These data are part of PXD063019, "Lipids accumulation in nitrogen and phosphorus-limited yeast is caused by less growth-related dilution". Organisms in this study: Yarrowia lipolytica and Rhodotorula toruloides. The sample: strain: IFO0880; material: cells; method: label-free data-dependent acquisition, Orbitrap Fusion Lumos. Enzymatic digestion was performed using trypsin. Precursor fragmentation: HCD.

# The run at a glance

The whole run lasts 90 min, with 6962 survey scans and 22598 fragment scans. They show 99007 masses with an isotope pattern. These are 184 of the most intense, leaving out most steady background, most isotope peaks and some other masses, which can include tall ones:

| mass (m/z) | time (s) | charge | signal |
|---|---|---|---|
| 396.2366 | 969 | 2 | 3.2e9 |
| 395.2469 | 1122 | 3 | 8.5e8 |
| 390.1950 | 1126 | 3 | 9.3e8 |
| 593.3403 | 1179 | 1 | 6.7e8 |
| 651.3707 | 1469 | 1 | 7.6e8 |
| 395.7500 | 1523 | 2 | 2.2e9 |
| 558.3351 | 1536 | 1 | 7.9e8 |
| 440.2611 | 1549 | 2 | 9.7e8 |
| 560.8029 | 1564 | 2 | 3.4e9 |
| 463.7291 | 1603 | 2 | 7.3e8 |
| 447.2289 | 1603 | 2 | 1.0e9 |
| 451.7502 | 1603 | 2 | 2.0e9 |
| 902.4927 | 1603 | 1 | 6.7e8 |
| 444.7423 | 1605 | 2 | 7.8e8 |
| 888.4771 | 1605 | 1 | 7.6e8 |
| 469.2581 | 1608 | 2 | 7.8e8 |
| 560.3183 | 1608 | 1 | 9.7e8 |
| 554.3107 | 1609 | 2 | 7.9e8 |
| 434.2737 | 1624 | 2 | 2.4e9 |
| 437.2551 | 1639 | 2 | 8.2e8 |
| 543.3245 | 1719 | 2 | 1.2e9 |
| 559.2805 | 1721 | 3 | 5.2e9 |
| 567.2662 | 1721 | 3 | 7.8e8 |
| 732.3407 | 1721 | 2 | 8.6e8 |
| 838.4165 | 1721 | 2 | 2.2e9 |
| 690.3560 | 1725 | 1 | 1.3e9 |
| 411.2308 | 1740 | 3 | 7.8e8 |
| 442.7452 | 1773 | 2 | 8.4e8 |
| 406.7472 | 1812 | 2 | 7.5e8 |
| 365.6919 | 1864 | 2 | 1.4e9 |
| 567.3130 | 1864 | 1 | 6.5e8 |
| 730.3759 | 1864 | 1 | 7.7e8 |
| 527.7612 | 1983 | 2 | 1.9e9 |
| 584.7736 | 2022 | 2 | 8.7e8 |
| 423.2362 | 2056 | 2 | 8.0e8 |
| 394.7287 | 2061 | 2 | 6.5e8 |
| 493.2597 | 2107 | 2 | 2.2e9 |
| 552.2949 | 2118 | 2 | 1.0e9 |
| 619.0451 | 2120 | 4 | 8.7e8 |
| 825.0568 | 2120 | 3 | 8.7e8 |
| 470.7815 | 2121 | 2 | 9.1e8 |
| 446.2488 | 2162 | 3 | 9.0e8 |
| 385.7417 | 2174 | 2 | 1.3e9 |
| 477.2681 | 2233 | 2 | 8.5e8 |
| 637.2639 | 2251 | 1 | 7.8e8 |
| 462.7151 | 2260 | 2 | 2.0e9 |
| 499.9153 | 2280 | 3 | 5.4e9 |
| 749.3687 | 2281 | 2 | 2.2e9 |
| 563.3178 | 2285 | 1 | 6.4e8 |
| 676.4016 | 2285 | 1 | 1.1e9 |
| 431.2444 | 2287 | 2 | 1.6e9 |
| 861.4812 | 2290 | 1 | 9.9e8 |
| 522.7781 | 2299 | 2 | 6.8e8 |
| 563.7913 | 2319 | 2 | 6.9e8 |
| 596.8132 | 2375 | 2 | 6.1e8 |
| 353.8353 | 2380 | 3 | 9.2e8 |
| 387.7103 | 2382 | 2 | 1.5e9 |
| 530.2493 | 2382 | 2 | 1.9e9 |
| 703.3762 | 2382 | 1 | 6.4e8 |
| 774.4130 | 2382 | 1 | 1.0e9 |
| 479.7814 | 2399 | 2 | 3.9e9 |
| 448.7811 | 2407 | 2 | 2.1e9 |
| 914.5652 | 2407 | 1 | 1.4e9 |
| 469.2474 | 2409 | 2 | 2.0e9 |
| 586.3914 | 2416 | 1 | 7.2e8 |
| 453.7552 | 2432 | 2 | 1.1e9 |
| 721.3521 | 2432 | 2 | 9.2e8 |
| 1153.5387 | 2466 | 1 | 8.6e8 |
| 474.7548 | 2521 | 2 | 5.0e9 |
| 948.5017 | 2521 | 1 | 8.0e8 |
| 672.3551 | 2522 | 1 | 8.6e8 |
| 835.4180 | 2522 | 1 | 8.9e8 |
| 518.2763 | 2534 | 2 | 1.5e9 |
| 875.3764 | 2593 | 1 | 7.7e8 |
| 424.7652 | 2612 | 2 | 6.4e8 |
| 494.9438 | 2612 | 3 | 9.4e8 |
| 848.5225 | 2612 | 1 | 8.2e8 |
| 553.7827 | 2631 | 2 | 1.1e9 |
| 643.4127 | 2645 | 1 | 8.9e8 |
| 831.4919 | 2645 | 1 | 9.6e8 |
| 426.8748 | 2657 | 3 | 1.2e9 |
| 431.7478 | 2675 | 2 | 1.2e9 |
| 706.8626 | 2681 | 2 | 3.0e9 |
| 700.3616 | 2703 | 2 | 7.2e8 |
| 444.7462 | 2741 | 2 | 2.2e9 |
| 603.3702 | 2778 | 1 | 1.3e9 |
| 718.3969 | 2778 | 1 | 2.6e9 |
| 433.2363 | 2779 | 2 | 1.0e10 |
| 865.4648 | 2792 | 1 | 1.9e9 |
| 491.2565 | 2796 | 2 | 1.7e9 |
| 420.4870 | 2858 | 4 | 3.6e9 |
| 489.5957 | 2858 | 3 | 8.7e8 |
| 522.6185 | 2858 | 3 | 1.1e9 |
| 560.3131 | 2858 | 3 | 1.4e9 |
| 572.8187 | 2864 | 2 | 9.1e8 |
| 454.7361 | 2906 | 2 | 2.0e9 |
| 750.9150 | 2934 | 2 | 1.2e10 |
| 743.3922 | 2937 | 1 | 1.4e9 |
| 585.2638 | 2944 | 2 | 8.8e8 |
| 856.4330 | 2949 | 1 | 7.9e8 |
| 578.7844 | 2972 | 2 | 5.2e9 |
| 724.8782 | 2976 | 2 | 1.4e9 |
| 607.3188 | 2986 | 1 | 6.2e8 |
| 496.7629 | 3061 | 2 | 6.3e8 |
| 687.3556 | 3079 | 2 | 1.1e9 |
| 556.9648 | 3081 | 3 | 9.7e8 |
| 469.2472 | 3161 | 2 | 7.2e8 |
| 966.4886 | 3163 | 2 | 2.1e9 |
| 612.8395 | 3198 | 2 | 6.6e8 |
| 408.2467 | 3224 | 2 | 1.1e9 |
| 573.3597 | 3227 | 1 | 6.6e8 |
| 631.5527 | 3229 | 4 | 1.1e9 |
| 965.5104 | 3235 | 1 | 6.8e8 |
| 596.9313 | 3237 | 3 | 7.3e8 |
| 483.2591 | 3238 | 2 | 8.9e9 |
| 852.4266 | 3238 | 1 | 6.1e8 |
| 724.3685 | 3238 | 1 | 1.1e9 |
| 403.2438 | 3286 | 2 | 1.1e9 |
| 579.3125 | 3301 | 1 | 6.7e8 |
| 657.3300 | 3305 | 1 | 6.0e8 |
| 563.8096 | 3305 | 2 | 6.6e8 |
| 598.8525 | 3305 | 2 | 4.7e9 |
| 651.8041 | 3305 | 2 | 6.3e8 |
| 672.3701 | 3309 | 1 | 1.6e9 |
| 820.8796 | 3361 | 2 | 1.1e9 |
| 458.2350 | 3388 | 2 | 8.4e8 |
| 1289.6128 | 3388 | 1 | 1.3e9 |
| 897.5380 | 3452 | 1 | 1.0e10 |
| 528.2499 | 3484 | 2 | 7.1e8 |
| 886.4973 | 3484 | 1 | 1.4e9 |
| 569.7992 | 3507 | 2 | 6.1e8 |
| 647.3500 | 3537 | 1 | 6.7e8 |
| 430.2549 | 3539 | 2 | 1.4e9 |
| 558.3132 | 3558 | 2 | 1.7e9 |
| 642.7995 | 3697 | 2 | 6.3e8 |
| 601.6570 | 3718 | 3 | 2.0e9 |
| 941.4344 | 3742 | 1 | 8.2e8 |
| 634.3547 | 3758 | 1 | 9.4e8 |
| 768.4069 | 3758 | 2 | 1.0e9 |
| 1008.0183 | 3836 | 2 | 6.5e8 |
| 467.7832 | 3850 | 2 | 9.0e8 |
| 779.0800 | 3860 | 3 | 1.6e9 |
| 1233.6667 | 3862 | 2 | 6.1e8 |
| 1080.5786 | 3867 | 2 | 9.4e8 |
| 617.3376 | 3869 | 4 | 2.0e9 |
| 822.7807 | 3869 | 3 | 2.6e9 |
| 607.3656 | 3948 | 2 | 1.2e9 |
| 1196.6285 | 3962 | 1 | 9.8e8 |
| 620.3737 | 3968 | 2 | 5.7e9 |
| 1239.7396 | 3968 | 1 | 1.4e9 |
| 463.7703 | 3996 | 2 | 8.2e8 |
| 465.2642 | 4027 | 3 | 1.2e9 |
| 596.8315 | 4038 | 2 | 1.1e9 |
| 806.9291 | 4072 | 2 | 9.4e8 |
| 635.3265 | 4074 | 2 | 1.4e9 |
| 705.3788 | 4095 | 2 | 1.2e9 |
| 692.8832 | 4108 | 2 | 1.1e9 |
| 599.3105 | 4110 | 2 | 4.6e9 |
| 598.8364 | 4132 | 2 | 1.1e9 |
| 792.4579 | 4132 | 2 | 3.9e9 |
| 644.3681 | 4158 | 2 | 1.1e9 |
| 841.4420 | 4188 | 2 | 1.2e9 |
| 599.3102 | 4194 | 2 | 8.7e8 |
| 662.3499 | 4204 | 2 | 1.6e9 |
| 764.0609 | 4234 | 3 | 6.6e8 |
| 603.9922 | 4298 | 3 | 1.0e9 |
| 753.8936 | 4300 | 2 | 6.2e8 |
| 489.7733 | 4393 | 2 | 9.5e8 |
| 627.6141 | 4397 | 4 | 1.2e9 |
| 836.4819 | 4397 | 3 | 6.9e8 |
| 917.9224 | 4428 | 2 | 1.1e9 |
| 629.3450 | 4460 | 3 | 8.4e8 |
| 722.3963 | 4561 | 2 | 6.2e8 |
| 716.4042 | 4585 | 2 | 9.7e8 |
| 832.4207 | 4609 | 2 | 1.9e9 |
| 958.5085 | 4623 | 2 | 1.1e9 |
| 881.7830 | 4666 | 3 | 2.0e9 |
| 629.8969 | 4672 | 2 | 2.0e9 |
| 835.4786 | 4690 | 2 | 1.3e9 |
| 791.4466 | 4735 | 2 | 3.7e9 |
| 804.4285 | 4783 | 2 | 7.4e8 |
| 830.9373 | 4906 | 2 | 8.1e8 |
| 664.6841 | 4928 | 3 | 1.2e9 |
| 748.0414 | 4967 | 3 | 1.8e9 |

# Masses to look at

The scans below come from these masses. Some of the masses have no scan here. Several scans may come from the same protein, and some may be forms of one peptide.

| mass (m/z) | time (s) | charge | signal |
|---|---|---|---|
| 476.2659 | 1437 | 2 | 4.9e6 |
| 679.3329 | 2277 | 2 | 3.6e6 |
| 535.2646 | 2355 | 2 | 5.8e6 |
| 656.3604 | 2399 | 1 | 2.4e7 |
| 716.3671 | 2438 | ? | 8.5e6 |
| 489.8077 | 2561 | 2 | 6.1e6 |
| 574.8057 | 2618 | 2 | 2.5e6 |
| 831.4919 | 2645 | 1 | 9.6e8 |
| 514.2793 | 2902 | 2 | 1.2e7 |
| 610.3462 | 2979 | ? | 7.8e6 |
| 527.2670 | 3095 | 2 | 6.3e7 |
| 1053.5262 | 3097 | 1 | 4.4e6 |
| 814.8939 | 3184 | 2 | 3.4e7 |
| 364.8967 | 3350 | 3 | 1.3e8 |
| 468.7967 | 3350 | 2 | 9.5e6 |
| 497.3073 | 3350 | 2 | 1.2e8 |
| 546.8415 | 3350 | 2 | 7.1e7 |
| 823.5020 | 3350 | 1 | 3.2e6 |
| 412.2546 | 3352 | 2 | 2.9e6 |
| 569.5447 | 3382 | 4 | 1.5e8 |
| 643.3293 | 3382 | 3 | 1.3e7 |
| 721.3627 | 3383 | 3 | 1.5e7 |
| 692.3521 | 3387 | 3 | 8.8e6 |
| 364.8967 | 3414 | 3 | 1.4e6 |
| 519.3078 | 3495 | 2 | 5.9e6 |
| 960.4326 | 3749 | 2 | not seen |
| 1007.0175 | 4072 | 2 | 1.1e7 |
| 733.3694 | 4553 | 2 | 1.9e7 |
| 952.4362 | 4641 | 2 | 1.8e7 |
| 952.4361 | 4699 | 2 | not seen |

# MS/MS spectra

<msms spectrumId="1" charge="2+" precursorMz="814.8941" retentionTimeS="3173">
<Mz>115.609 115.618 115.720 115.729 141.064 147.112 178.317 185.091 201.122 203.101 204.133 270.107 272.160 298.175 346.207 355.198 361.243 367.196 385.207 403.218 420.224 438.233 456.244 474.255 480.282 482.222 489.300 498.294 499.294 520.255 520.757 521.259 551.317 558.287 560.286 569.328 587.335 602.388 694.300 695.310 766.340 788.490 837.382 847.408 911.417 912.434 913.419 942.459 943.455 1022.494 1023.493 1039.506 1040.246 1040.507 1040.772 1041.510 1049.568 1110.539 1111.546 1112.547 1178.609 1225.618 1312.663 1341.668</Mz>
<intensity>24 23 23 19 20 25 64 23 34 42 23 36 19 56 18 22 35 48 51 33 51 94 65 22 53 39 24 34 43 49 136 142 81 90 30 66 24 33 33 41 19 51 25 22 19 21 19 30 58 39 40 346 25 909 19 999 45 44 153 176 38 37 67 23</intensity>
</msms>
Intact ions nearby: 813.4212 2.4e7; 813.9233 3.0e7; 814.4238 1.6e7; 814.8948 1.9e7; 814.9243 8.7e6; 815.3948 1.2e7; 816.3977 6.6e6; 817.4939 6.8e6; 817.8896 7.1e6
Assignment: GTEYENM[Oxidation]SVLQTLK [90%]
From: Manganese superoxide dismutase (FGENESH: predicted gene_12.191, A0A0K3CNV9)
Interpreted peaks:
mz,ion
788.490,y7
1049.568,y9
1178.609,y10
270.107,b3-H2O
361.243,y3
602.388,y5
147.112,y1
489.300,y4
1341.668,y11
141.064,b2-H2O
Likely also present: TTISLAPPSAEPDAAGK, 2+, precursor 813.42. Ions: b2 203.101, y2 204.133, y4 346.207, b4 403.218, y6 558.287, b6 587.335, y11 1039.506, y12 1110.539

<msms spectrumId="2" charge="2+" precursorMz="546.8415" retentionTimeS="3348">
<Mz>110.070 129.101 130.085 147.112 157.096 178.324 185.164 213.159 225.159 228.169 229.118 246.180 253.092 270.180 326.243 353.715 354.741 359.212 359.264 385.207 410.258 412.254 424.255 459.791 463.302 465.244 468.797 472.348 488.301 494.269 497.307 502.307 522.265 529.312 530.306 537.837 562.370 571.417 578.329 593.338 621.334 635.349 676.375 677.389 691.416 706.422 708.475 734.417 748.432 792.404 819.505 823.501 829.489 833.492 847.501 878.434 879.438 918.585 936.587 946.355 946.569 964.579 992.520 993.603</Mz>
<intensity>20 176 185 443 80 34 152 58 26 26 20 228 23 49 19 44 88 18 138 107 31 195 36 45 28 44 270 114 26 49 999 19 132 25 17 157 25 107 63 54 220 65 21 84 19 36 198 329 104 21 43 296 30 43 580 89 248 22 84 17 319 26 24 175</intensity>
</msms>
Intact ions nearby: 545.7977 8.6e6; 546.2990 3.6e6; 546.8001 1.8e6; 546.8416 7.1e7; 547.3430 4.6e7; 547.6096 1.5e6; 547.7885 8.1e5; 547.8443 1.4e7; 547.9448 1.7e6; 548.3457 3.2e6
Assignment: VGLDHVILVK [99%]
From: BY PROTMAP: gi|814543927|emb|CEQ38821.1| SPOSA6832_00270, partial [Sporidiobolus salmonicolor] (FGENESH: predicted gene_2.646, A0A0K3CEJ4)
Interpreted peaks:
mz,ion
497.307,y9++
847.501,b8
147.112,y1
734.417,b7
946.569,b9
823.501,y7
468.797,y8++
246.180,y2
621.334,b6
708.475,y6
412.254,y7++
130.085,y1-NH3
129.101,a2
993.603,y9
537.837,precursor-H2O++
185.164,int. VI-CO
359.264,y3
522.265,b5
472.348,y4
385.207,b4
571.417,y5
354.741,y6++
936.587,y8
157.096,b2
213.159,int. VI
593.338,a6
494.269,a5
270.180,b3
459.791,y8-H2O++
465.244,int. LDHV
819.505,a8
706.422,a7
424.255,b8++
829.489,b8-H2O
463.302,int. HVIL
228.169,y2-H2O
488.301,y9-H2O++
253.092,int. DH
229.118,int. LD
110.070,immonium H
326.243,int. VIL

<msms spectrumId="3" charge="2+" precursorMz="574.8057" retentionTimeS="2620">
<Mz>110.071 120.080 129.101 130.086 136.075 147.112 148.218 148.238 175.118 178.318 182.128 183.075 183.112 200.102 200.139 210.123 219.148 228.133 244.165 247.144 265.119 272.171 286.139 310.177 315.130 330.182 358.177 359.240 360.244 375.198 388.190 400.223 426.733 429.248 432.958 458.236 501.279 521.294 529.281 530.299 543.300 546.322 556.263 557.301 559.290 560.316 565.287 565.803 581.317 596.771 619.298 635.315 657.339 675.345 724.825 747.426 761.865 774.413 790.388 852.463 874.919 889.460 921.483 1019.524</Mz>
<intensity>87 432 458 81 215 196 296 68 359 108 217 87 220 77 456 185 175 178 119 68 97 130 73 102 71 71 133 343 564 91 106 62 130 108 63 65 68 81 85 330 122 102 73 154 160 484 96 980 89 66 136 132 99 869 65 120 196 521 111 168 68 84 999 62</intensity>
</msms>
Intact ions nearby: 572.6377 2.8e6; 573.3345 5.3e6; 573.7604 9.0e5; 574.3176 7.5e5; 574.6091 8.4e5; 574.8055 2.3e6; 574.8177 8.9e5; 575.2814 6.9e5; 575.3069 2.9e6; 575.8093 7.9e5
Assignment: QVFVDGQSLR [99%]
From: BY PROTMAP: gi|814543927|emb|CEQ38821.1| SPOSA6832_00270, partial [Sporidiobolus salmonicolor] (FGENESH: predicted gene_2.646, A0A0K3CEJ4)
Interpreted peaks:
mz,ion
921.483,y8
565.803,precursor-H2O++
675.345,y6
774.413,y7
560.316,y5
200.139,a2
120.080,immonium F
175.118,y1
210.123,b2-H2O
228.133,b2
219.148,int. VF-CO
358.177,b3-NH3
657.339,y6-H2O
375.198,b3
247.144,int. VF

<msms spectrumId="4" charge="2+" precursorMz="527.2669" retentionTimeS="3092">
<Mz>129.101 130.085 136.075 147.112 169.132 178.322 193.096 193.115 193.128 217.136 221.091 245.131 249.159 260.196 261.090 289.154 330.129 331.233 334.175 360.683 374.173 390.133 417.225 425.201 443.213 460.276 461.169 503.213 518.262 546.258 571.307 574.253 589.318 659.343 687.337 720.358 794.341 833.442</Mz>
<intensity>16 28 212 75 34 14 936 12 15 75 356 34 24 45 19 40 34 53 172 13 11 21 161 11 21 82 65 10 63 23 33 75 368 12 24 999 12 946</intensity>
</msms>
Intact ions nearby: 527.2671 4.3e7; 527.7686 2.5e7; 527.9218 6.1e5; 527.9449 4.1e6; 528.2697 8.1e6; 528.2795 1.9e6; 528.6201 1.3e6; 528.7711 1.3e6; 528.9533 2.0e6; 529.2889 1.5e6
Assignment: GYLMEEAIK [99%]
From: Succinyl-CoA:3-ketoacid-coenzyme A transferase (RHTO0S_06e02872g, A0A061B1Q2)
Interpreted peaks:
mz,ion
720.358,y6
833.442,y7
193.096,a2
589.318,y5
221.091,b2
136.075,immonium Y
334.175,b3
417.225,y7++
460.276,y4
217.136,int. LM-CO
147.112,y1
461.169,int. MEEA
518.262,precursor-H2O++
331.233,y3
260.196,y2
245.131,int. LM
330.129,int. EEA
571.307,y5-H2O
130.085,y1-NH3
390.133,int. MEE
443.213,int. EEAI
261.090,int. ME
129.101,y1-H2O
360.683,y6++
794.341,b7
374.173,int. LME
503.213,int. LMEE

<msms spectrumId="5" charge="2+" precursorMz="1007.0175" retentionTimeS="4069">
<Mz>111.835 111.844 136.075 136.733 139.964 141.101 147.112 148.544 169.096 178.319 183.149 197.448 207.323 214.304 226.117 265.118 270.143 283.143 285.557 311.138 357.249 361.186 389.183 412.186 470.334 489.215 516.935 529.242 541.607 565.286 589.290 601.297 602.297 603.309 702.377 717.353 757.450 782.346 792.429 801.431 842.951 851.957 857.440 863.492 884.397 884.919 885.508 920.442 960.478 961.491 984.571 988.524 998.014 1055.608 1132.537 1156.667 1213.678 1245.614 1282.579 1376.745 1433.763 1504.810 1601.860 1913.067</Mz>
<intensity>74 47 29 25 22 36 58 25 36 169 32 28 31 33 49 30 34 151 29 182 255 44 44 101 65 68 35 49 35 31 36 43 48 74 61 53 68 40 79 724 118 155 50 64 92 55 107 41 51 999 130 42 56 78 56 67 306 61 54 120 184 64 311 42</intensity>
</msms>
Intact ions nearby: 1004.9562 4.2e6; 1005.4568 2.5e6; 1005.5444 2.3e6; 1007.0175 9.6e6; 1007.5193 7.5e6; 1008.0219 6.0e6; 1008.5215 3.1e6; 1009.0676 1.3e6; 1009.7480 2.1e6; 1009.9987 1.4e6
Assignment: FYTPAGYGTAVQTGEIPIK [99%]
From: Succinyl-CoA:3-ketoacid-coenzyme A transferase (RHTO0S_06e02872g, A0A061B1Q2)
Interpreted peaks:
mz,ion
801.431,y16++
1601.860,y16
1213.678,y12
357.249,y3
1433.763,y14
311.138,b2
851.957,y17++
283.143,a2
984.571,y9
1376.745,y13
842.951,y17-H2O++
885.508,y8
412.186,b3
792.429,y16-H2O++
1055.608,y10
757.450,y7
1156.667,y11
470.334,y4
1504.810,y15
147.112,y1
998.014,precursor-H2O++
226.117,int. PAG
389.183,int. PAGY
782.346,b7-H2O
141.101,int. PA-CO
169.096,int. PA
270.143,int. TPA
265.118,int. YT
136.075,immonium Y

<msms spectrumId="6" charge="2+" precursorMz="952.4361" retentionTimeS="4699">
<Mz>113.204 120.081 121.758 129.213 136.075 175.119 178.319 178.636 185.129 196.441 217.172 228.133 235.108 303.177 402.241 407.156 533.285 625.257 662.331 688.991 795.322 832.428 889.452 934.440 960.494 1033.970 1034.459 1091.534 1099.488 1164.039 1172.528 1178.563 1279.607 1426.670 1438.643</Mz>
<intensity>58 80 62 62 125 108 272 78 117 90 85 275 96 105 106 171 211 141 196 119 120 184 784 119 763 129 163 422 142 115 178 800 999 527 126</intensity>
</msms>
Assignment: AYGDAFTSMAGGLEMVQR [99%]
From: RHTO0S01e09186g1_1 (RHTO0S_01e09186g, A0A061AMD7)
Interpreted peaks:
mz,ion
1279.607,y12
1178.563,y11
889.452,y8
960.494,y9
1426.670,y13
1091.534,y10
228.133,int. VQ
533.285,y4
662.331,y5
832.428,y7
407.156,b4
625.257,b6
136.075,immonium Y
795.322,b8-H2O
175.119,y1
402.241,y3
303.177,y2
235.108,b2
120.081,immonium F

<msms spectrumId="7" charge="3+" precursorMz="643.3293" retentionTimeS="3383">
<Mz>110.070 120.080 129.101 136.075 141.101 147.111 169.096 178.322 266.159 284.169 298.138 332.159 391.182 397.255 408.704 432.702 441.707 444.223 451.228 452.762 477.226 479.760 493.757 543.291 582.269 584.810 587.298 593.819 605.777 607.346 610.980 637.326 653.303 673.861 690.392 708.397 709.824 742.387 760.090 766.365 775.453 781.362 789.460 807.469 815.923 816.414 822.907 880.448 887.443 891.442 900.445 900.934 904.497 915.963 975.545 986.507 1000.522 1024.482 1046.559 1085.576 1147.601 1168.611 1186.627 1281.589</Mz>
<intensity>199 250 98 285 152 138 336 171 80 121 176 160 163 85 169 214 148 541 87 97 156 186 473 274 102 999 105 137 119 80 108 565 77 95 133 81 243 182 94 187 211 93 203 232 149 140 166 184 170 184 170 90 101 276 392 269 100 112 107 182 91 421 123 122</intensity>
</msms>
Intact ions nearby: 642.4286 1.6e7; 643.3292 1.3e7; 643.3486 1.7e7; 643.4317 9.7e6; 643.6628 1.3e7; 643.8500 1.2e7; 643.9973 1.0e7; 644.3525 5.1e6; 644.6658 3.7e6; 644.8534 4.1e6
Assignment: PAEFHAQTAAEGAHILHK [99%]
From: BY PROTMAP: gi|814543927|emb|CEQ38821.1| SPOSA6832_00270, partial [Sporidiobolus salmonicolor] (FGENESH: predicted gene_2.646, A0A0K3CEJ4)
Interpreted peaks:
mz,ion
637.326,precursor-H2O+++
975.545,y9
169.096,b2
915.963,y17++
120.080,immonium F
709.824,b14++
432.702,b8-H2O++
775.453,y7
110.070,immonium H
766.365,b15++
479.760,y9-NH3++
880.448,y16++
891.442,b17++
742.387,y14++
298.138,b3
822.907,b16++
391.182,b7++
477.226,b9++
141.101,a2
815.923,y15++
441.707,b8++
147.111,y1
1281.589,b13
284.169,y2
605.777,b12++
1024.482,b10
610.980,y17+++
1046.559,y10
587.298,y16+++
582.269,b5
904.497,y8
129.101,y1-H2O
673.861,y13++
781.362,b7
397.255,y3
266.159,y2-H2O
653.303,b6

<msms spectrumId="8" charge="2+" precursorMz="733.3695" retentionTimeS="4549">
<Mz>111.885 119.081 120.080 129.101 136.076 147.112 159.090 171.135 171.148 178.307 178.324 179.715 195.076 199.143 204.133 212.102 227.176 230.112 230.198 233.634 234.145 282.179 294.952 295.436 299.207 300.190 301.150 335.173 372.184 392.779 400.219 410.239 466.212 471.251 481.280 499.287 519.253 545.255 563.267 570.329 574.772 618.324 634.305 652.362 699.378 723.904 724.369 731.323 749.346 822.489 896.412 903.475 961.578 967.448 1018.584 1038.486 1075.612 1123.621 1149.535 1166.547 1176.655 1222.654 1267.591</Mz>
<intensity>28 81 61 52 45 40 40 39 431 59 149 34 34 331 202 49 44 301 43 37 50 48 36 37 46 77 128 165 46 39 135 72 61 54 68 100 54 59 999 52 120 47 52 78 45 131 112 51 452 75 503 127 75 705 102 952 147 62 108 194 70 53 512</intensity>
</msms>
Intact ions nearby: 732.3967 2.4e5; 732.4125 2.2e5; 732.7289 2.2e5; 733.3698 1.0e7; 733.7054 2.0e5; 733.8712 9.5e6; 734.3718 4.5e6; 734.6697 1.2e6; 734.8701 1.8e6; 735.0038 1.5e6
Assignment: VVTQAAFWPMMGK [99%]
From: Thiamine diphosphate-binding fold (AAT19DRAFT_15791, A0A2T0A4U6)
Interpreted peaks:
mz,ion
563.267,y5
1038.486,y9
967.448,y8
1267.591,y11
896.412,y7
749.346,y6
171.148,a2
199.143,b2
230.112,int. TQ
204.133,y2
1166.547,y10
335.173,y3
400.219,int. VTQA
301.150,int. TQA
903.475,b8
724.369,precursor-H2O++
499.287,b5
300.190,b3
410.239,b4-H2O
481.280,b5-H2O
466.212,y4
120.080,immonium F
129.101,y1-H2O
570.329,b6
634.305,y11++
212.102,int. TQ-H2O
282.179,b3-H2O
372.184,int. TQAA
699.378,b7-H2O
147.112,y1
159.090,immonium W
Likely also present: DSSTGGPLVFSALSK, 2+, precursor 733.38. Ions: y2 234.145, y6 652.362, y10 1018.584, y11 1075.612, y12 1176.655

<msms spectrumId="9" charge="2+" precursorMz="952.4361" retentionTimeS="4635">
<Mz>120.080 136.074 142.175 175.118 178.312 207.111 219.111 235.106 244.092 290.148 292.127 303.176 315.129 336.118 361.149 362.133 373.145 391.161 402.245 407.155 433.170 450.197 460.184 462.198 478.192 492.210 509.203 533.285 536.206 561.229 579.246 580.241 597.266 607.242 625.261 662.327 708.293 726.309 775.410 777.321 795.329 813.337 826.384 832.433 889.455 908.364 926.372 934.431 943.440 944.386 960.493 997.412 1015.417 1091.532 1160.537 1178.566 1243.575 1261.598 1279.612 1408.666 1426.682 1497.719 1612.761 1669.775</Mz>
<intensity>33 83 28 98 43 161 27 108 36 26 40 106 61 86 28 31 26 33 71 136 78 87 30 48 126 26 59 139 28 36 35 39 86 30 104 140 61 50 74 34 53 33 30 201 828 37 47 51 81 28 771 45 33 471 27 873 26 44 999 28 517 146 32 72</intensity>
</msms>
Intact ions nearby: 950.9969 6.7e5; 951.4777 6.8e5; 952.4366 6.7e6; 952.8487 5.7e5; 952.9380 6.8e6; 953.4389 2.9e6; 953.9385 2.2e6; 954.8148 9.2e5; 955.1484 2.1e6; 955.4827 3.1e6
Same precursor as scan 6. Shared peaks include scan 6's y5, y7, y8, y9, y10, y11, y12 and y13.
Assignment: AYGDAFTSMAGGLEMVQR [99%]
From: RHTO0S01e09186g1_1 (RHTO0S_01e09186g, A0A061AMD7)
Interpreted peaks:
mz,ion
1279.612,y12
1178.566,y11
889.455,y8
960.493,y9
1426.682,y13
1091.532,y10
832.433,y7
207.111,a2
1497.719,y14
662.327,y5
533.285,y4
407.155,b4
478.192,b5
235.106,b2
303.176,y2
625.261,b6
175.118,y1
450.197,a5
597.266,a6
336.118,int. YGD
136.074,immonium Y
943.440,precursor-H2O++
775.410,y6
1669.775,y16
402.245,y3
708.293,b7-H2O
795.329,b8-H2O
726.309,b7
926.372,b9-H2O
997.412,b10-H2O
1261.598,y12-H2O
292.127,b3
244.092,int. GDA
120.080,immonium F
813.337,b8
391.161,int. GDAF
1015.417,b10
826.384,y16-H2O++
460.184,b5-H2O
944.386,b9
1408.666,y13-H2O
219.111,int. AF

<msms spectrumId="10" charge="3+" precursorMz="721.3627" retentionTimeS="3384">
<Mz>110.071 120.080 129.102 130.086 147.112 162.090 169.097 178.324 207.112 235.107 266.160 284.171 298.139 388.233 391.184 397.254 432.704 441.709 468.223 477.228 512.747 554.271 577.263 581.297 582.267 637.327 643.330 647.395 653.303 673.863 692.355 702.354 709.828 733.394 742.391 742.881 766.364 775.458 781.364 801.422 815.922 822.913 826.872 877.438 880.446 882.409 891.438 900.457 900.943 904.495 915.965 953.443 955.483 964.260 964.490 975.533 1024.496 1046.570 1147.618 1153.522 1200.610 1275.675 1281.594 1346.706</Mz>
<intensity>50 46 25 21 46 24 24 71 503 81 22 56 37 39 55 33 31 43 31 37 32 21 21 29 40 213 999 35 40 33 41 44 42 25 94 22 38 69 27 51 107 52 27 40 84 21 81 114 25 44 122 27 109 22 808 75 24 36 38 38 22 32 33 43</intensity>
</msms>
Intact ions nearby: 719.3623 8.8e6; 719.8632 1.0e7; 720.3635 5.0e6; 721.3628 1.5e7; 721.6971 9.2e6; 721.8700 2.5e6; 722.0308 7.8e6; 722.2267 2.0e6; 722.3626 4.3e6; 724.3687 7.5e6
Relative to scan 7, the neutral mass is about 234.10 Da heavier. The two peak together, so the shorter may have broken off the longer in the ion source. Shared peaks include that scan's y8, y9, y10, y13++, y14++, y15++, y16++ and y17++. Shifted by that mass, divided by the ion's charge: scan 7's b14++ to 826.872 (b16++ here).
Assignment: SFPAEFHAQTAAEGAHILHK [99%]
From: BY PROTMAP: gi|814543927|emb|CEQ38821.1| SPOSA6832_00270, partial [Sporidiobolus salmonicolor] (FGENESH: predicted gene_2.646, A0A0K3CEJ4)
Interpreted peaks:
mz,ion
643.330,y18+++
964.490,y18++
207.112,a2
915.965,y17++
955.483,y18-H2O++
815.922,y15++
742.391,y14++
880.446,y16++
235.107,b2
975.533,y9
775.458,y7
284.171,y2
110.071,immonium H
120.080,immonium F
147.112,y1
904.495,y8
1346.706,y13
692.355,y19+++
653.303,int. PAEFHA
582.267,int. PAEFH
388.233,y7++
1147.618,y11
298.139,int. PAE
1046.570,y10
647.395,y5
397.254,y3
673.863,y13++
1275.675,y12
826.872,b16++
129.102,y1-H2O
169.097,int. PA
266.160,y2-H2O
130.086,y1-NH3

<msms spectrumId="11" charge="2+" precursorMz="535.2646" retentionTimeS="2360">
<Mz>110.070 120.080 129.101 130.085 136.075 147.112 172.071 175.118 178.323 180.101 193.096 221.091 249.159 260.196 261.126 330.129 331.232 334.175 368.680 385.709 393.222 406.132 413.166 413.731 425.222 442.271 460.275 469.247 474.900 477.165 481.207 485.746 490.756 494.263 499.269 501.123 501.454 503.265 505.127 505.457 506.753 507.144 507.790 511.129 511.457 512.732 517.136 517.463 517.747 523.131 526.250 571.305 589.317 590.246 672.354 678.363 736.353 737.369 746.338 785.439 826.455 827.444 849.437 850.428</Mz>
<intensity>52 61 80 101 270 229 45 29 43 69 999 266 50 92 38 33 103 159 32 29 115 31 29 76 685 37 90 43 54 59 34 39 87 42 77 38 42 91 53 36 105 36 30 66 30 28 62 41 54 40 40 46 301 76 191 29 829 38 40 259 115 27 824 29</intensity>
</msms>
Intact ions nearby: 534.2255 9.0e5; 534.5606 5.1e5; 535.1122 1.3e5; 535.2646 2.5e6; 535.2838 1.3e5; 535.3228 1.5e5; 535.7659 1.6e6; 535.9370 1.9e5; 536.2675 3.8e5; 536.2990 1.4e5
Relative to scan 4, this peptide measures about 16.00 Da heavier. The peaks in common include scan 4's b2, b3, y1, y2, y3, y4 and y5. Shifted by that mass, divided by the ion's charge: that scan's y6 to 736.353, y6++ to 368.680, y7 to 849.437, y7++ to 425.222.
Assignment: GYLM[Oxidation]EEAIK [99%]
From: Succinyl-CoA:3-ketoacid-coenzyme A transferase (RHTO0S_06e02872g, A0A061B1Q2)
Interpreted peaks:
mz,ion
193.096,a2
736.353,y6
849.437,y7
425.222,y7++
589.317,y5
136.075,immonium Y
221.091,b2
785.439,y7-CH4SO
147.112,y1
672.354,y6-CH4SO
334.175,b3
393.222,y7-CH4SO++
506.753,y8++
331.232,y3
130.085,y1-NH3
260.196,y2
503.265,precursor-CH4SO++
460.275,y4
129.101,y1-H2O
477.165,int. M[Oxidation]EEA
571.305,y5-H2O
746.338,b7-CH4SO
261.126,int. LM[Oxidation]
481.207,b4
330.129,int. EEA
368.680,y6++

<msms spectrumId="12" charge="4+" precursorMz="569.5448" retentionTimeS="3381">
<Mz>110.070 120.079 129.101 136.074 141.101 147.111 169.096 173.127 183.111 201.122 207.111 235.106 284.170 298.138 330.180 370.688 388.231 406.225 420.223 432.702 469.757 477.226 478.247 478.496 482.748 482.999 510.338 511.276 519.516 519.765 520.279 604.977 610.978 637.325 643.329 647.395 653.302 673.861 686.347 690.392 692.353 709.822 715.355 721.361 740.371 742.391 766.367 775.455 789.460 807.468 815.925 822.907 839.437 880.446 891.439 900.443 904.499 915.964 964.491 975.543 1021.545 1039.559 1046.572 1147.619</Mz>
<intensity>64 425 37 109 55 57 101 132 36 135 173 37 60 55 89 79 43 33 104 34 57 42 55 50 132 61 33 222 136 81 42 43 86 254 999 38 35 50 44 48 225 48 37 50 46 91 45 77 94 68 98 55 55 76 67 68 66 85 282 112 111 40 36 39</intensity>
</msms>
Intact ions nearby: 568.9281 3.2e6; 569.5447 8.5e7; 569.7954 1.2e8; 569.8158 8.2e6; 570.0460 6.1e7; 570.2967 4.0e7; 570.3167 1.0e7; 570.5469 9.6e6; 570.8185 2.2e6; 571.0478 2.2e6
Compared with scan 10, the neutral mass is about 113.08 Da heavier. The two peak together, so the shorter may have broken off the longer in the ion source. The peaks in common include scan 10's y13++, y14++, y15++, y16++, y17++, y18++, y18+++ and y19+++. Shifted by that mass: that scan's y3 to 510.338 (y4 here).
Assignment: ISFPAEFHAQTAAEGAHILHK [99%]
From: BY PROTMAP: gi|814543927|emb|CEQ38821.1| SPOSA6832_00270, partial [Sporidiobolus salmonicolor] (FGENESH: predicted gene_2.646, A0A0K3CEJ4)
Interpreted peaks:
mz,ion
643.329,y18+++
120.079,immonium F
964.491,y18++
692.353,y19+++
207.111,int. SF-CO
519.516,y19++++
201.122,b2
482.748,y18++++
173.127,a2
975.543,y9
169.096,int. PA
815.925,y15++
742.391,y14++
330.180,b3-H2O
610.978,y17+++
915.964,y17++
519.765,y19++++ isotope
775.455,y7
880.446,y16++
904.499,y8
110.070,immonium H
482.999,y18++++ isotope
284.170,y2
147.111,y1
298.138,int. PAE
141.101,int. PA-CO
673.861,y13++
721.361,y20+++
388.231,y7++
1147.619,y11
647.395,y5
235.106,int. SF
129.101,y1-H2O
183.111,b2-H2O
1046.572,y10
653.302,int. PAEFHA
510.338,y4

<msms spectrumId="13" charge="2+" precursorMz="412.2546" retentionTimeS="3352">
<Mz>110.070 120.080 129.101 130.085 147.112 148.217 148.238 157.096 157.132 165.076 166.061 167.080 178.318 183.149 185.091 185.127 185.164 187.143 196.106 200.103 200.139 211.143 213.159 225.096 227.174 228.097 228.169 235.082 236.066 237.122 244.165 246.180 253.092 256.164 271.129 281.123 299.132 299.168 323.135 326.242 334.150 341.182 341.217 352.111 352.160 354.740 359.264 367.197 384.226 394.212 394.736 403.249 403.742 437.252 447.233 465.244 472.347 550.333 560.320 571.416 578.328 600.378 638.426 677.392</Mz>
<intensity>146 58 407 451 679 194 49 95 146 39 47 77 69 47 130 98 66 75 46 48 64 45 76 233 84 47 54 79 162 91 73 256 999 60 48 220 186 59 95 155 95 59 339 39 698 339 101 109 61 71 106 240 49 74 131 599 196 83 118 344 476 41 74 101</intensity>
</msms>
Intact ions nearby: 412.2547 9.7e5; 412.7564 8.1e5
Relative to scan 2, this peptide measures about 269.17 Da lighter. The two peak together, so the shorter may have broken off the longer in the ion source. Recurring here: scan 2's y1, y2, y3, y4, y5 and y6++. Shifted by that mass: scan 2's b5 to 253.092 (b2 here), b6 to 352.160 (b3 here), b7 to 465.244 (b4 here), b8 to 578.328 (b5 here), b9 to 677.392 (b6 here).
Assignment: DHVILVK [99%]
From: BY PROTMAP: gi|814543927|emb|CEQ38821.1| SPOSA6832_00270, partial [Sporidiobolus salmonicolor] (FGENESH: predicted gene_2.646, A0A0K3CEJ4)
Interpreted peaks:
mz,ion
253.092,b2
352.160,b3
147.112,y1
465.244,b4
578.328,b5
130.085,y1-NH3
129.101,y1-H2O
571.416,y5
354.740,y6++
246.180,y2
403.249,precursor-H2O++
225.096,a2
472.347,y4
326.242,int. VIL
110.070,immonium H
447.233,b4-H2O
560.320,b5-H2O
359.264,y3
677.392,b6
334.150,b3-H2O
227.174,int. IL
550.333,a5
235.082,b2-H2O
213.159,int. VI
437.252,a4
185.164,int. VI-CO
228.169,y2-H2O
403.742,precursor-NH3++

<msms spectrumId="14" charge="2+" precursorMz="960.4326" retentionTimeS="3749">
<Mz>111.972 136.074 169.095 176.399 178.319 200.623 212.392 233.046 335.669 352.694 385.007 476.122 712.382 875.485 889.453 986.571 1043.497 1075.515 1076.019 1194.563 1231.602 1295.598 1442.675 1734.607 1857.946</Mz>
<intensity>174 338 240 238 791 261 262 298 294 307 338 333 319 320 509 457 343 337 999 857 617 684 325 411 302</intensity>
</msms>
Compared with scan 6, the neutral mass is about 15.99 Da heavier. Recurring here: scan 6's y8. Shifted by that mass: that scan's y11 to 1194.563, y12 to 1295.598, y13 to 1442.675.
Assignment: AYGDAFTSM[Oxidation]AGGLEMVQR [60%]
From: RHTO0S01e09186g1_1 (RHTO0S_01e09186g, A0A061AMD7), if the peptide is right
Interpreted peaks:
mz,ion
1194.563,y11
1295.598,y12
1231.602,y12-CH4SO
889.453,y8
136.074,immonium Y
1442.675,y13

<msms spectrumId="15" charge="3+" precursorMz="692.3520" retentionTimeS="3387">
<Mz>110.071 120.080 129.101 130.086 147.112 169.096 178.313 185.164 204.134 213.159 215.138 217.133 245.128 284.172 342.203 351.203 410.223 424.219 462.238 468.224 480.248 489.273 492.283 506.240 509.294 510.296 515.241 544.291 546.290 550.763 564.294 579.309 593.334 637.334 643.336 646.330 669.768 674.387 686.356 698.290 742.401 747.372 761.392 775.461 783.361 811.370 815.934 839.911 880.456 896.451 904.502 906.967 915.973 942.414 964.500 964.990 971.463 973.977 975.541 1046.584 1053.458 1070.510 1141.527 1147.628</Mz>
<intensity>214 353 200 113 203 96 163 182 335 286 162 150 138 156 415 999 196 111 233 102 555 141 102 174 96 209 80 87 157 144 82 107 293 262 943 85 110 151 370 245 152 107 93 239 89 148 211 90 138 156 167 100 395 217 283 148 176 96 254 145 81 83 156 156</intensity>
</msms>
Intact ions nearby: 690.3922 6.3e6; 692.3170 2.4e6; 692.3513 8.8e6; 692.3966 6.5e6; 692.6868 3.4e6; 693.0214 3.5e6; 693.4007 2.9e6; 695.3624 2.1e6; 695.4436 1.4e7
Against scan 10, the neutral mass is about 87.03 Da lighter. The peaks in common include that scan's y10, y11, y14++, y15++, y16++, y17++, y18++ and y18+++. Moved by the same mass, divided by the ion's charge: that scan's b16++ to 783.361 (b15++ here).
Assignment: FPAEFHAQTAAEGAHILHK [99%]
From: BY PROTMAP: gi|814543927|emb|CEQ38821.1| SPOSA6832_00270, partial [Sporidiobolus salmonicolor] (FGENESH: predicted gene_2.646, A0A0K3CEJ4)
Interpreted peaks:
mz,ion
351.203,y6-NH3++
643.336,y18+++
915.973,y17++
686.356,precursor-H2O+++
120.080,immonium F
964.500,y18++
975.541,y9
775.461,y7
110.071,immonium H
815.934,y15++
147.112,y1
129.101,y1-H2O
506.240,b9-H2O++
904.502,y8
284.172,y2
896.451,b17++
1147.628,y11
742.401,y14++
217.133,a2
964.990,b18++
1046.584,y10
550.763,b10++
245.128,b2
880.456,y16++
130.086,y1-NH3
906.967,y17-H2O++
169.096,int. PA
839.911,b16++
783.361,b15++
515.241,b9++

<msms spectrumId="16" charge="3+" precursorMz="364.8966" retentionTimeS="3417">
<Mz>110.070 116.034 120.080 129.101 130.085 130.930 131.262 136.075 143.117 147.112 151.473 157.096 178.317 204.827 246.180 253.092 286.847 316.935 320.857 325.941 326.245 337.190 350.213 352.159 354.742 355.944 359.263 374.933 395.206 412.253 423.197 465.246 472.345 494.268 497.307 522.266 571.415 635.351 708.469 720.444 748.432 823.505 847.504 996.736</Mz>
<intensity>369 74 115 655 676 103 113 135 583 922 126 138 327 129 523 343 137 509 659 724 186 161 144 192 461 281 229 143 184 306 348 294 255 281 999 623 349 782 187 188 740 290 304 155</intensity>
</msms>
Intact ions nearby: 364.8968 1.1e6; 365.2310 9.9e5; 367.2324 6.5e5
The same neutral mass as scan 2, in a different charge state. The peaks in common include that scan's y3, y4, y5, y6, y6++, y7, y7++ and y9++.
Assignment: VGLDHVILVK [99%]
From: BY PROTMAP: gi|814543927|emb|CEQ38821.1| SPOSA6832_00270, partial [Sporidiobolus salmonicolor] (FGENESH: predicted gene_2.646, A0A0K3CEJ4)
Interpreted peaks:
mz,ion
497.307,y9++
147.112,y1
130.085,y1-NH3
129.101,a2
522.266,b5
246.180,y2
354.742,y6++
110.070,immonium H
571.415,y5
423.197,int. GLDH
253.092,int. DH
412.253,y7++
847.504,b8
465.246,int. LDHV
823.505,y7
494.268,a5
472.345,y4
359.263,y3
352.159,int. DHV
708.469,y6
157.096,b2

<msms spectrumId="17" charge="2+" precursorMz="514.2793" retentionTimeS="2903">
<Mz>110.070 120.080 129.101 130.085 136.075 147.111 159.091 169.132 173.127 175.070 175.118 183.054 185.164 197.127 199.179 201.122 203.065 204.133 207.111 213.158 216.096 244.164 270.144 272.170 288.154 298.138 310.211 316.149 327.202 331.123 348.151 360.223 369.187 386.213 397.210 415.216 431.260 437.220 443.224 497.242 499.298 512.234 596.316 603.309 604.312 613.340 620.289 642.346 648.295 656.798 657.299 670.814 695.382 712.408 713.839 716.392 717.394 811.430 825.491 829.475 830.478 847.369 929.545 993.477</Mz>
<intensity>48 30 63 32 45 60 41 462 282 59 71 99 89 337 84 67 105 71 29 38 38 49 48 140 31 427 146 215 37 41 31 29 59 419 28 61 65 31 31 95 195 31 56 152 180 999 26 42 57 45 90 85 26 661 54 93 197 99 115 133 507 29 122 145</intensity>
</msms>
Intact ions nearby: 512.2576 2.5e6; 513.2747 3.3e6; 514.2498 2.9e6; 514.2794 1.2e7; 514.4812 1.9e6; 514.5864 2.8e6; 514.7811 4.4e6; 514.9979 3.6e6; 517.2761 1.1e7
Assignment: DSLVNLPNR [99%]
From: RHTO0S14e00518g1_1 (RHTO0S_14e00518g, A0A061BB50)
Interpreted peaks:
mz,ion
613.340,y5
712.408,y6
298.138,b3-H2O
386.213,y3
173.127,int. SL-CO
316.149,b3
499.298,y4
825.491,y7
203.065,b2
185.164,int. LV-CO
175.118,y1
201.122,int. SL
415.216,b4
369.187,y3-NH3
175.070,a2
596.316,y5-NH3
642.346,b6
213.158,int. LV
327.202,int. LVN
288.154,a3
512.234,b5-NH3
397.210,b4-H2O
695.382,y6-NH3

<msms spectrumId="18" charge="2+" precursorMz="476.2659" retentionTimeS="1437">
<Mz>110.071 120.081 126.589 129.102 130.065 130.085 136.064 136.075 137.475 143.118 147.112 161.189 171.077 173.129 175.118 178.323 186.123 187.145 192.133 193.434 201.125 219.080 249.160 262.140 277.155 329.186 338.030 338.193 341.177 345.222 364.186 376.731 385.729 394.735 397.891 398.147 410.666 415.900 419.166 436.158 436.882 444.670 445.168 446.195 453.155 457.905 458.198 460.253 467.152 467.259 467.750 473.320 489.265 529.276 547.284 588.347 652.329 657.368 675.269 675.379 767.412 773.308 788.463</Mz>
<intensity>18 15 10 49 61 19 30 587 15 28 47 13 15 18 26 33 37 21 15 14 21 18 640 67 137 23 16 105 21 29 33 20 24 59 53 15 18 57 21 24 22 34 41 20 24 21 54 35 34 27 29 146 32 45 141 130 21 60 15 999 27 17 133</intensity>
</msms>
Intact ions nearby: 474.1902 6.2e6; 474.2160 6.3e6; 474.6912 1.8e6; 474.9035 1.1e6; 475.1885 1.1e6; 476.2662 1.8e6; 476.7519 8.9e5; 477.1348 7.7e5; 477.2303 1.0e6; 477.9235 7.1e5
Assignment: YLSN[Deamidated]GLRK [99%]
From: serine C-palmitoyltransferase (FGENESH: predicted gene_10.103, A0A0K3CLU2)
Interpreted peaks:
mz,ion
675.379,y6
249.160,a2
136.075,immonium Y
473.320,y4
277.155,b2
788.463,y7
588.347,y5
338.193,y6++
657.368,y6-H2O
394.735,y7++
129.102,y1-H2O
147.112,y1
364.186,b3
467.750,precursor-NH3++
467.259,precursor-H2O++
385.729,y7-H2O++
329.186,y6-H2O++
201.125,int. LS
130.085,y1-NH3
173.129,int. LS-CO

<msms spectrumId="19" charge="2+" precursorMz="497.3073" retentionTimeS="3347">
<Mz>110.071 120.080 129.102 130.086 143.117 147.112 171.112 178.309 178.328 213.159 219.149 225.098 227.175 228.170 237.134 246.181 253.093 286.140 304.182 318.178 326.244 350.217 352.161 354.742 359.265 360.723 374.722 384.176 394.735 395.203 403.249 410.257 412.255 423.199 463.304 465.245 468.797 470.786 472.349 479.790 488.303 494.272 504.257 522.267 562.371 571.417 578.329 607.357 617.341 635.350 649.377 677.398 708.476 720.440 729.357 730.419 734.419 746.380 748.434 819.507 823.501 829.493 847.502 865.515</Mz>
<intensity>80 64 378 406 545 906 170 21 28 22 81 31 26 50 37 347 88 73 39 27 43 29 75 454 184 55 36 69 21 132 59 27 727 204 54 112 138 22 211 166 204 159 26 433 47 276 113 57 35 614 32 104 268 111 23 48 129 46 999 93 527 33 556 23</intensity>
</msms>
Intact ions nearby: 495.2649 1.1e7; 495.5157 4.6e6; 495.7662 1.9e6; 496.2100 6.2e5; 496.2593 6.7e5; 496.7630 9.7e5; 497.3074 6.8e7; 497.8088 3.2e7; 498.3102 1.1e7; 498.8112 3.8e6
Compared with scan 16, the neutral mass is about 99.07 Da lighter. Recurring here: scan 16's y2, y3, y4, y5, y6, y6++, y7 and y7++. Moved by the same mass: that scan's b5 to 423.199 (b4 here), b8 to 748.434 (b7 here).
Assignment: GLDHVILVK [99%]
From: BY PROTMAP: gi|814543927|emb|CEQ38821.1| SPOSA6832_00270, partial [Sporidiobolus salmonicolor] (FGENESH: predicted gene_2.646, A0A0K3CEJ4)
Interpreted peaks:
mz,ion
748.434,b7
147.112,y1
412.255,y7++
635.350,b6
847.502,b8
143.117,a2
823.501,y7
354.742,y6++
522.267,b5
130.086,y1-NH3
129.102,y1-H2O
246.181,y2
571.417,y5
708.476,y6
472.349,y4
423.199,b4
488.303,precursor-H2O++
359.265,y3
171.112,b2
494.272,a5
468.797,y8++
395.203,a4
465.245,int. LDHV
720.440,a7
819.507,a8
253.093,int. DH
110.071,immonium H
352.161,int. DHV
286.140,b3
403.249,y7-H2O++
607.357,a6
463.304,int. HVIL
228.170,y2-H2O
730.419,b7-H2O
326.244,int. VIL
237.134,int. HV
374.722,b7++
617.341,b6-H2O
829.493,b8-H2O
225.098,int. DH-CO
350.217,int. HVI
318.178,b6++
227.175,int. IL
504.257,b5-H2O
213.159,int. VI

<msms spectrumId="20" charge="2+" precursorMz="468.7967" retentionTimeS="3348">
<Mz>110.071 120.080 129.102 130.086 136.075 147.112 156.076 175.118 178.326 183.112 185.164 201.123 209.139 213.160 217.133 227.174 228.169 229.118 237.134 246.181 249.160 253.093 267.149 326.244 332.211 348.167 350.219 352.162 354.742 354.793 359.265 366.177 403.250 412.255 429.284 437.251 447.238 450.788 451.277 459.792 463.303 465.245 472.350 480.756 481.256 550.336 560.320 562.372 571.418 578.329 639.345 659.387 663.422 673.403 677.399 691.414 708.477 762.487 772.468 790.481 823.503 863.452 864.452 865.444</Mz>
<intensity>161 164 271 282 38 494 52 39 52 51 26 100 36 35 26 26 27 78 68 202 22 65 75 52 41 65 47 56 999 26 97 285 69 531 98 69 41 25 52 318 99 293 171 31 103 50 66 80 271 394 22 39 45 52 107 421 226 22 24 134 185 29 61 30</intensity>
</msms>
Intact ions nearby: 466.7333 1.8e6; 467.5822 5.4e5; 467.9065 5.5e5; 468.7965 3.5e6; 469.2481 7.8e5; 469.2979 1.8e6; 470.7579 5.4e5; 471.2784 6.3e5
Against scan 19, this peptide measures about 57.02 Da lighter. The two peak together, so the shorter may have broken off the longer in the ion source. Shared peaks include scan 19's y2, y3, y4, y5, y6, y6++, y7 and y7++. Moved by the same mass: scan 19's b3 to 229.118 (b2 here), b4 to 366.177 (b3 here), b5 to 465.245 (b4 here), b6 to 578.329 (b5 here), b7 to 691.414 (b6 here).
Assignment: LDHVILVK [99%]
From: BY PROTMAP: gi|814543927|emb|CEQ38821.1| SPOSA6832_00270, partial [Sporidiobolus salmonicolor] (FGENESH: predicted gene_2.646, A0A0K3CEJ4)
Interpreted peaks:
mz,ion
354.742,y6++
412.255,y7++
147.112,y1
691.414,b6
578.329,b5
459.792,precursor-H2O++
465.245,b4
366.177,b3
130.086,y1-NH3
129.102,y1-H2O
571.418,y5
708.477,y6
246.181,y2
823.503,y7
472.350,y4
110.071,immonium H
790.481,b7
201.123,a2
463.303,int. HVIL
359.265,y3
229.118,b2
437.251,a4
403.250,y7-H2O++
237.134,int. HV
560.320,b5-H2O
253.093,int. DH
348.167,b3-H2O
352.162,int. DHV
326.244,int. VIL
673.403,b6-H2O
550.336,a5
350.219,int. HVI
663.422,a6
447.238,b4-H2O
209.139,int. HV-CO
213.160,int. VI
228.169,y2-H2O
227.174,int. IL
185.164,int. VI-CO
772.468,b7-H2O
762.487,a7

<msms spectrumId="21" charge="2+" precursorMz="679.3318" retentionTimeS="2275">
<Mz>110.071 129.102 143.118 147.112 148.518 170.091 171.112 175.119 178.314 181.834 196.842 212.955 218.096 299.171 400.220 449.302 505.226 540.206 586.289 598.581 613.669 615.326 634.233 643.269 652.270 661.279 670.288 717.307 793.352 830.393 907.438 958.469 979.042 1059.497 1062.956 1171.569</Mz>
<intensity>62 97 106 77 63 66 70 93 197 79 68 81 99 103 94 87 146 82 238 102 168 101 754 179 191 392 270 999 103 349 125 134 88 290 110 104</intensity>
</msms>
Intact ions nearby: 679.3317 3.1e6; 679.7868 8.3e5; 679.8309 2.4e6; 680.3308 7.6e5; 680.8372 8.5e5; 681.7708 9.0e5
Assignment: GLQTQIPDGDADK [99%]
From: Thiamine diphosphate-binding fold (AAT19DRAFT_15791, A0A2T0A4U6)
Interpreted peaks:
mz,ion
717.307,y7
830.393,y8
1059.497,y10
505.226,y5
143.118,a2
299.171,b3
129.102,y1-H2O
400.220,b4
147.112,y1
171.112,b2

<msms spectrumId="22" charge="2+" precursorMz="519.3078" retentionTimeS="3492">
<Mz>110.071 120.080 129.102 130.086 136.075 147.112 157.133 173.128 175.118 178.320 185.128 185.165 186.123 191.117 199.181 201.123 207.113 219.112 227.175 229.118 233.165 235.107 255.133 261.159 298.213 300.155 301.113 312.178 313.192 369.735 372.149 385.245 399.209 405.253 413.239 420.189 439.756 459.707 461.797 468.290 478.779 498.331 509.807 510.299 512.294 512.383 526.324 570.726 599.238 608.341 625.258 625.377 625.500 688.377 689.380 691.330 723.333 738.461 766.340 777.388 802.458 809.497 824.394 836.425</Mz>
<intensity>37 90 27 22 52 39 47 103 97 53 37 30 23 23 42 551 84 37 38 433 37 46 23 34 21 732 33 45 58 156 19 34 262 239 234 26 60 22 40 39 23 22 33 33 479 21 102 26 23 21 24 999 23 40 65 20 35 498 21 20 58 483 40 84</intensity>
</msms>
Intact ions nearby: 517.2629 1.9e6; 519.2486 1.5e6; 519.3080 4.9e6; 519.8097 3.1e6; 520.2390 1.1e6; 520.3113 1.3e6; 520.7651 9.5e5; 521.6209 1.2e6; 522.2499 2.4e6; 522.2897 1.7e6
Assignment: DLAILISHR [99%]
From: TauD/TfdA-like domain-containing protein (AAT19DRAFT_14698, A0A2T0A8L0)
Interpreted peaks:
mz,ion
625.377,y5
300.155,b3
201.123,a2
738.461,y6
809.497,y7
512.294,y4
229.118,b2
399.209,y3
405.253,y7++
413.239,b4
369.735,y6++
526.324,b5
175.118,y1
313.192,y5++
157.133,int. LA-CO
312.178,y2
199.181,int. IL-CO
461.797,y8++
227.175,int. IL
185.128,int. LA
110.071,immonium H
385.245,a4
510.299,precursor-H2O++
498.331,a5
298.213,int. LAI

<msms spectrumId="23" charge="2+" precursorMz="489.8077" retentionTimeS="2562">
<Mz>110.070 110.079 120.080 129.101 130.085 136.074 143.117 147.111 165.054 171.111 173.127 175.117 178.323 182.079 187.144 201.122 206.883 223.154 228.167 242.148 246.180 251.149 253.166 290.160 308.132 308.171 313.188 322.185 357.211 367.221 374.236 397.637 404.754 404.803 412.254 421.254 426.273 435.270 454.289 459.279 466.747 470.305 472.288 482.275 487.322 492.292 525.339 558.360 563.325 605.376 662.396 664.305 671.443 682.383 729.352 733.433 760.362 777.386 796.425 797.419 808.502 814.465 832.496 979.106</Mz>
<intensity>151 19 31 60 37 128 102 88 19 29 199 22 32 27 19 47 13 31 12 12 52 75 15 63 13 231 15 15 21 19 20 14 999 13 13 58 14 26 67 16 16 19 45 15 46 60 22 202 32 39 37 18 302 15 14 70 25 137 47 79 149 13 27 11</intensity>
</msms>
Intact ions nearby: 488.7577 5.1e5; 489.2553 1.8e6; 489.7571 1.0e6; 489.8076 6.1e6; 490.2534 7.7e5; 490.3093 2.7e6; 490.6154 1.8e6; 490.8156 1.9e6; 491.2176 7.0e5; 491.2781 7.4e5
Assignment: AVHLALQVK [99%]
From: BY PROTMAP: gi|814543927|emb|CEQ38821.1| SPOSA6832_00270, partial [Sporidiobolus salmonicolor] (FGENESH: predicted gene_2.646, A0A0K3CEJ4)
Interpreted peaks:
mz,ion
404.754,y7++
671.443,y6
308.171,b3
558.360,y5
110.070,immonium H
808.502,y7
143.117,a2
147.111,y1
251.149,int. HL
733.433,b7
454.289,y8++
290.160,b3-H2O
129.101,y1-H2O
492.292,b5
421.254,b4
246.180,y2
487.322,y4
605.376,b6
130.085,y1-NH3
223.154,int. HL-CO
171.111,b2
832.496,b8
435.270,int. HLAL
357.211,y3-NH3
374.236,y3
367.221,b7++
313.188,int. ALQ
322.185,int. HLA
426.273,int. LALQ
412.254,int. ALQV
242.148,int. LQ

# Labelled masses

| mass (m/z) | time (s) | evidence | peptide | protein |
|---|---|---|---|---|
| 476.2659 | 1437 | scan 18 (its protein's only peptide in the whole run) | YLSN[Deamidated]GLRK | serine C-palmitoyltransferase (A0A0K3CLU2) (rests on one peptide) |
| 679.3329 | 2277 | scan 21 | GLQTQIPDGDADK | Thiamine diphosphate-binding fold (A0A2T0A4U6) |
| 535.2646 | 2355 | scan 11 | GYLM[Oxidation]EEAIK | Succinyl-CoA:3-ketoacid-coenzyme A transferase (A0A061B1Q2) |
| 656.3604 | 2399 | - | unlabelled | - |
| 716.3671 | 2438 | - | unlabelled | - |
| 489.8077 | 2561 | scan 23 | AVHLALQVK | BY PROTMAP: gi|814543927|emb|CEQ38821.1| SPOSA6832_00270, partial [Sporidiobolus salmonicolor] (A0A0K3CEJ4) |
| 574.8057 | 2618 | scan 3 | QVFVDGQSLR | BY PROTMAP: gi|814543927|emb|CEQ38821.1| SPOSA6832_00270, partial [Sporidiobolus salmonicolor] (A0A0K3CEJ4) |
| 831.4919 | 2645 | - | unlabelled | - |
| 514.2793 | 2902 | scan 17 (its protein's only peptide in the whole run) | DSLVNLPNR | RHTO0S14e00518g1_1 (A0A061BB50) (rests on one peptide) |
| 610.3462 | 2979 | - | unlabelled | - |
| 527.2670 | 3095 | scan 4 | GYLMEEAIK | Succinyl-CoA:3-ketoacid-coenzyme A transferase (A0A061B1Q2) |
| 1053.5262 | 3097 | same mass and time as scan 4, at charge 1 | GYLMEEAIK | Succinyl-CoA:3-ketoacid-coenzyme A transferase (A0A061B1Q2) |
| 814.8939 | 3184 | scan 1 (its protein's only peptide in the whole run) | GTEYENM[Oxidation]SVLQTLK | Manganese superoxide dismutase (A0A0K3CNV9) (rests on one peptide) |
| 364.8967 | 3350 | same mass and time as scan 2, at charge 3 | VGLDHVILVK | BY PROTMAP: gi|814543927|emb|CEQ38821.1| SPOSA6832_00270, partial [Sporidiobolus salmonicolor] (A0A0K3CEJ4) |
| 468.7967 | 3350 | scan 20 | LDHVILVK | BY PROTMAP: gi|814543927|emb|CEQ38821.1| SPOSA6832_00270, partial [Sporidiobolus salmonicolor] (A0A0K3CEJ4) |
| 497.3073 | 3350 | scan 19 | GLDHVILVK | BY PROTMAP: gi|814543927|emb|CEQ38821.1| SPOSA6832_00270, partial [Sporidiobolus salmonicolor] (A0A0K3CEJ4) |
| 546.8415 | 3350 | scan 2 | VGLDHVILVK | BY PROTMAP: gi|814543927|emb|CEQ38821.1| SPOSA6832_00270, partial [Sporidiobolus salmonicolor] (A0A0K3CEJ4) |
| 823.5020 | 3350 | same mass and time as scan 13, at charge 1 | DHVILVK | BY PROTMAP: gi|814543927|emb|CEQ38821.1| SPOSA6832_00270, partial [Sporidiobolus salmonicolor] (A0A0K3CEJ4) |
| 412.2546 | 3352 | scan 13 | DHVILVK | BY PROTMAP: gi|814543927|emb|CEQ38821.1| SPOSA6832_00270, partial [Sporidiobolus salmonicolor] (A0A0K3CEJ4) |
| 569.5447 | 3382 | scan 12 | ISFPAEFHAQTAAEGAHILHK | BY PROTMAP: gi|814543927|emb|CEQ38821.1| SPOSA6832_00270, partial [Sporidiobolus salmonicolor] (A0A0K3CEJ4) |
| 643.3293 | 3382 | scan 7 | PAEFHAQTAAEGAHILHK | BY PROTMAP: gi|814543927|emb|CEQ38821.1| SPOSA6832_00270, partial [Sporidiobolus salmonicolor] (A0A0K3CEJ4) |
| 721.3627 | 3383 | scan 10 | SFPAEFHAQTAAEGAHILHK | BY PROTMAP: gi|814543927|emb|CEQ38821.1| SPOSA6832_00270, partial [Sporidiobolus salmonicolor] (A0A0K3CEJ4) |
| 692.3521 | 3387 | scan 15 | FPAEFHAQTAAEGAHILHK | BY PROTMAP: gi|814543927|emb|CEQ38821.1| SPOSA6832_00270, partial [Sporidiobolus salmonicolor] (A0A0K3CEJ4) |
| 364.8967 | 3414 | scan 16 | VGLDHVILVK | BY PROTMAP: gi|814543927|emb|CEQ38821.1| SPOSA6832_00270, partial [Sporidiobolus salmonicolor] (A0A0K3CEJ4) |
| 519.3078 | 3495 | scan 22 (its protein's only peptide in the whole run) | DLAILISHR | TauD/TfdA-like domain-containing protein (A0A2T0A8L0) (rests on one peptide) |
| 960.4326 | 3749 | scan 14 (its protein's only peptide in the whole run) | AYGDAFTSM[Oxidation]AGGLEMVQR (uncertain) | RHTO0S01e09186g1_1 (A0A061AMD7), if the peptide is right (rests on one peptide) |
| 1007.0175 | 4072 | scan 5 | FYTPAGYGTAVQTGEIPIK | Succinyl-CoA:3-ketoacid-coenzyme A transferase (A0A061B1Q2) |
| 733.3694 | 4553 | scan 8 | VVTQAAFWPMMGK | Thiamine diphosphate-binding fold (A0A2T0A4U6) |
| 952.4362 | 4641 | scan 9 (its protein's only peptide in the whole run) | AYGDAFTSMAGGLEMVQR | RHTO0S01e09186g1_1 (A0A061AMD7) (rests on one peptide) |
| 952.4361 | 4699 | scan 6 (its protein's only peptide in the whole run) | AYGDAFTSMAGGLEMVQR | RHTO0S01e09186g1_1 (A0A061AMD7) (rests on one peptide) |

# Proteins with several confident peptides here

- Scans 2, 3, 7, 10, 12, 13, 15, 16, 19, 20 and 23: 10 peptides of BY PROTMAP: gi|814543927|emb|CEQ38821.1| SPOSA6832_00270, partial [Sporidiobolus salmonicolor] (FGENESH: predicted gene_2.646, A0A0K3CEJ4). These scans cover residues 160-169, 193-202, 225-233 and 278-298 of its 477 residues.
- Scans 4, 5 and 11: 2 peptides of Succinyl-CoA:3-ketoacid-coenzyme A transferase (RHTO0S_06e02872g, A0A061B1Q2). These scans cover residues 149-167 and 191-199 of its 519 residues.
- Scans 8 and 21: 2 peptides of Thiamine diphosphate-binding fold (AAT19DRAFT_15791, A0A2T0A4U6). These scans cover residues 469-494 of its 684 residues.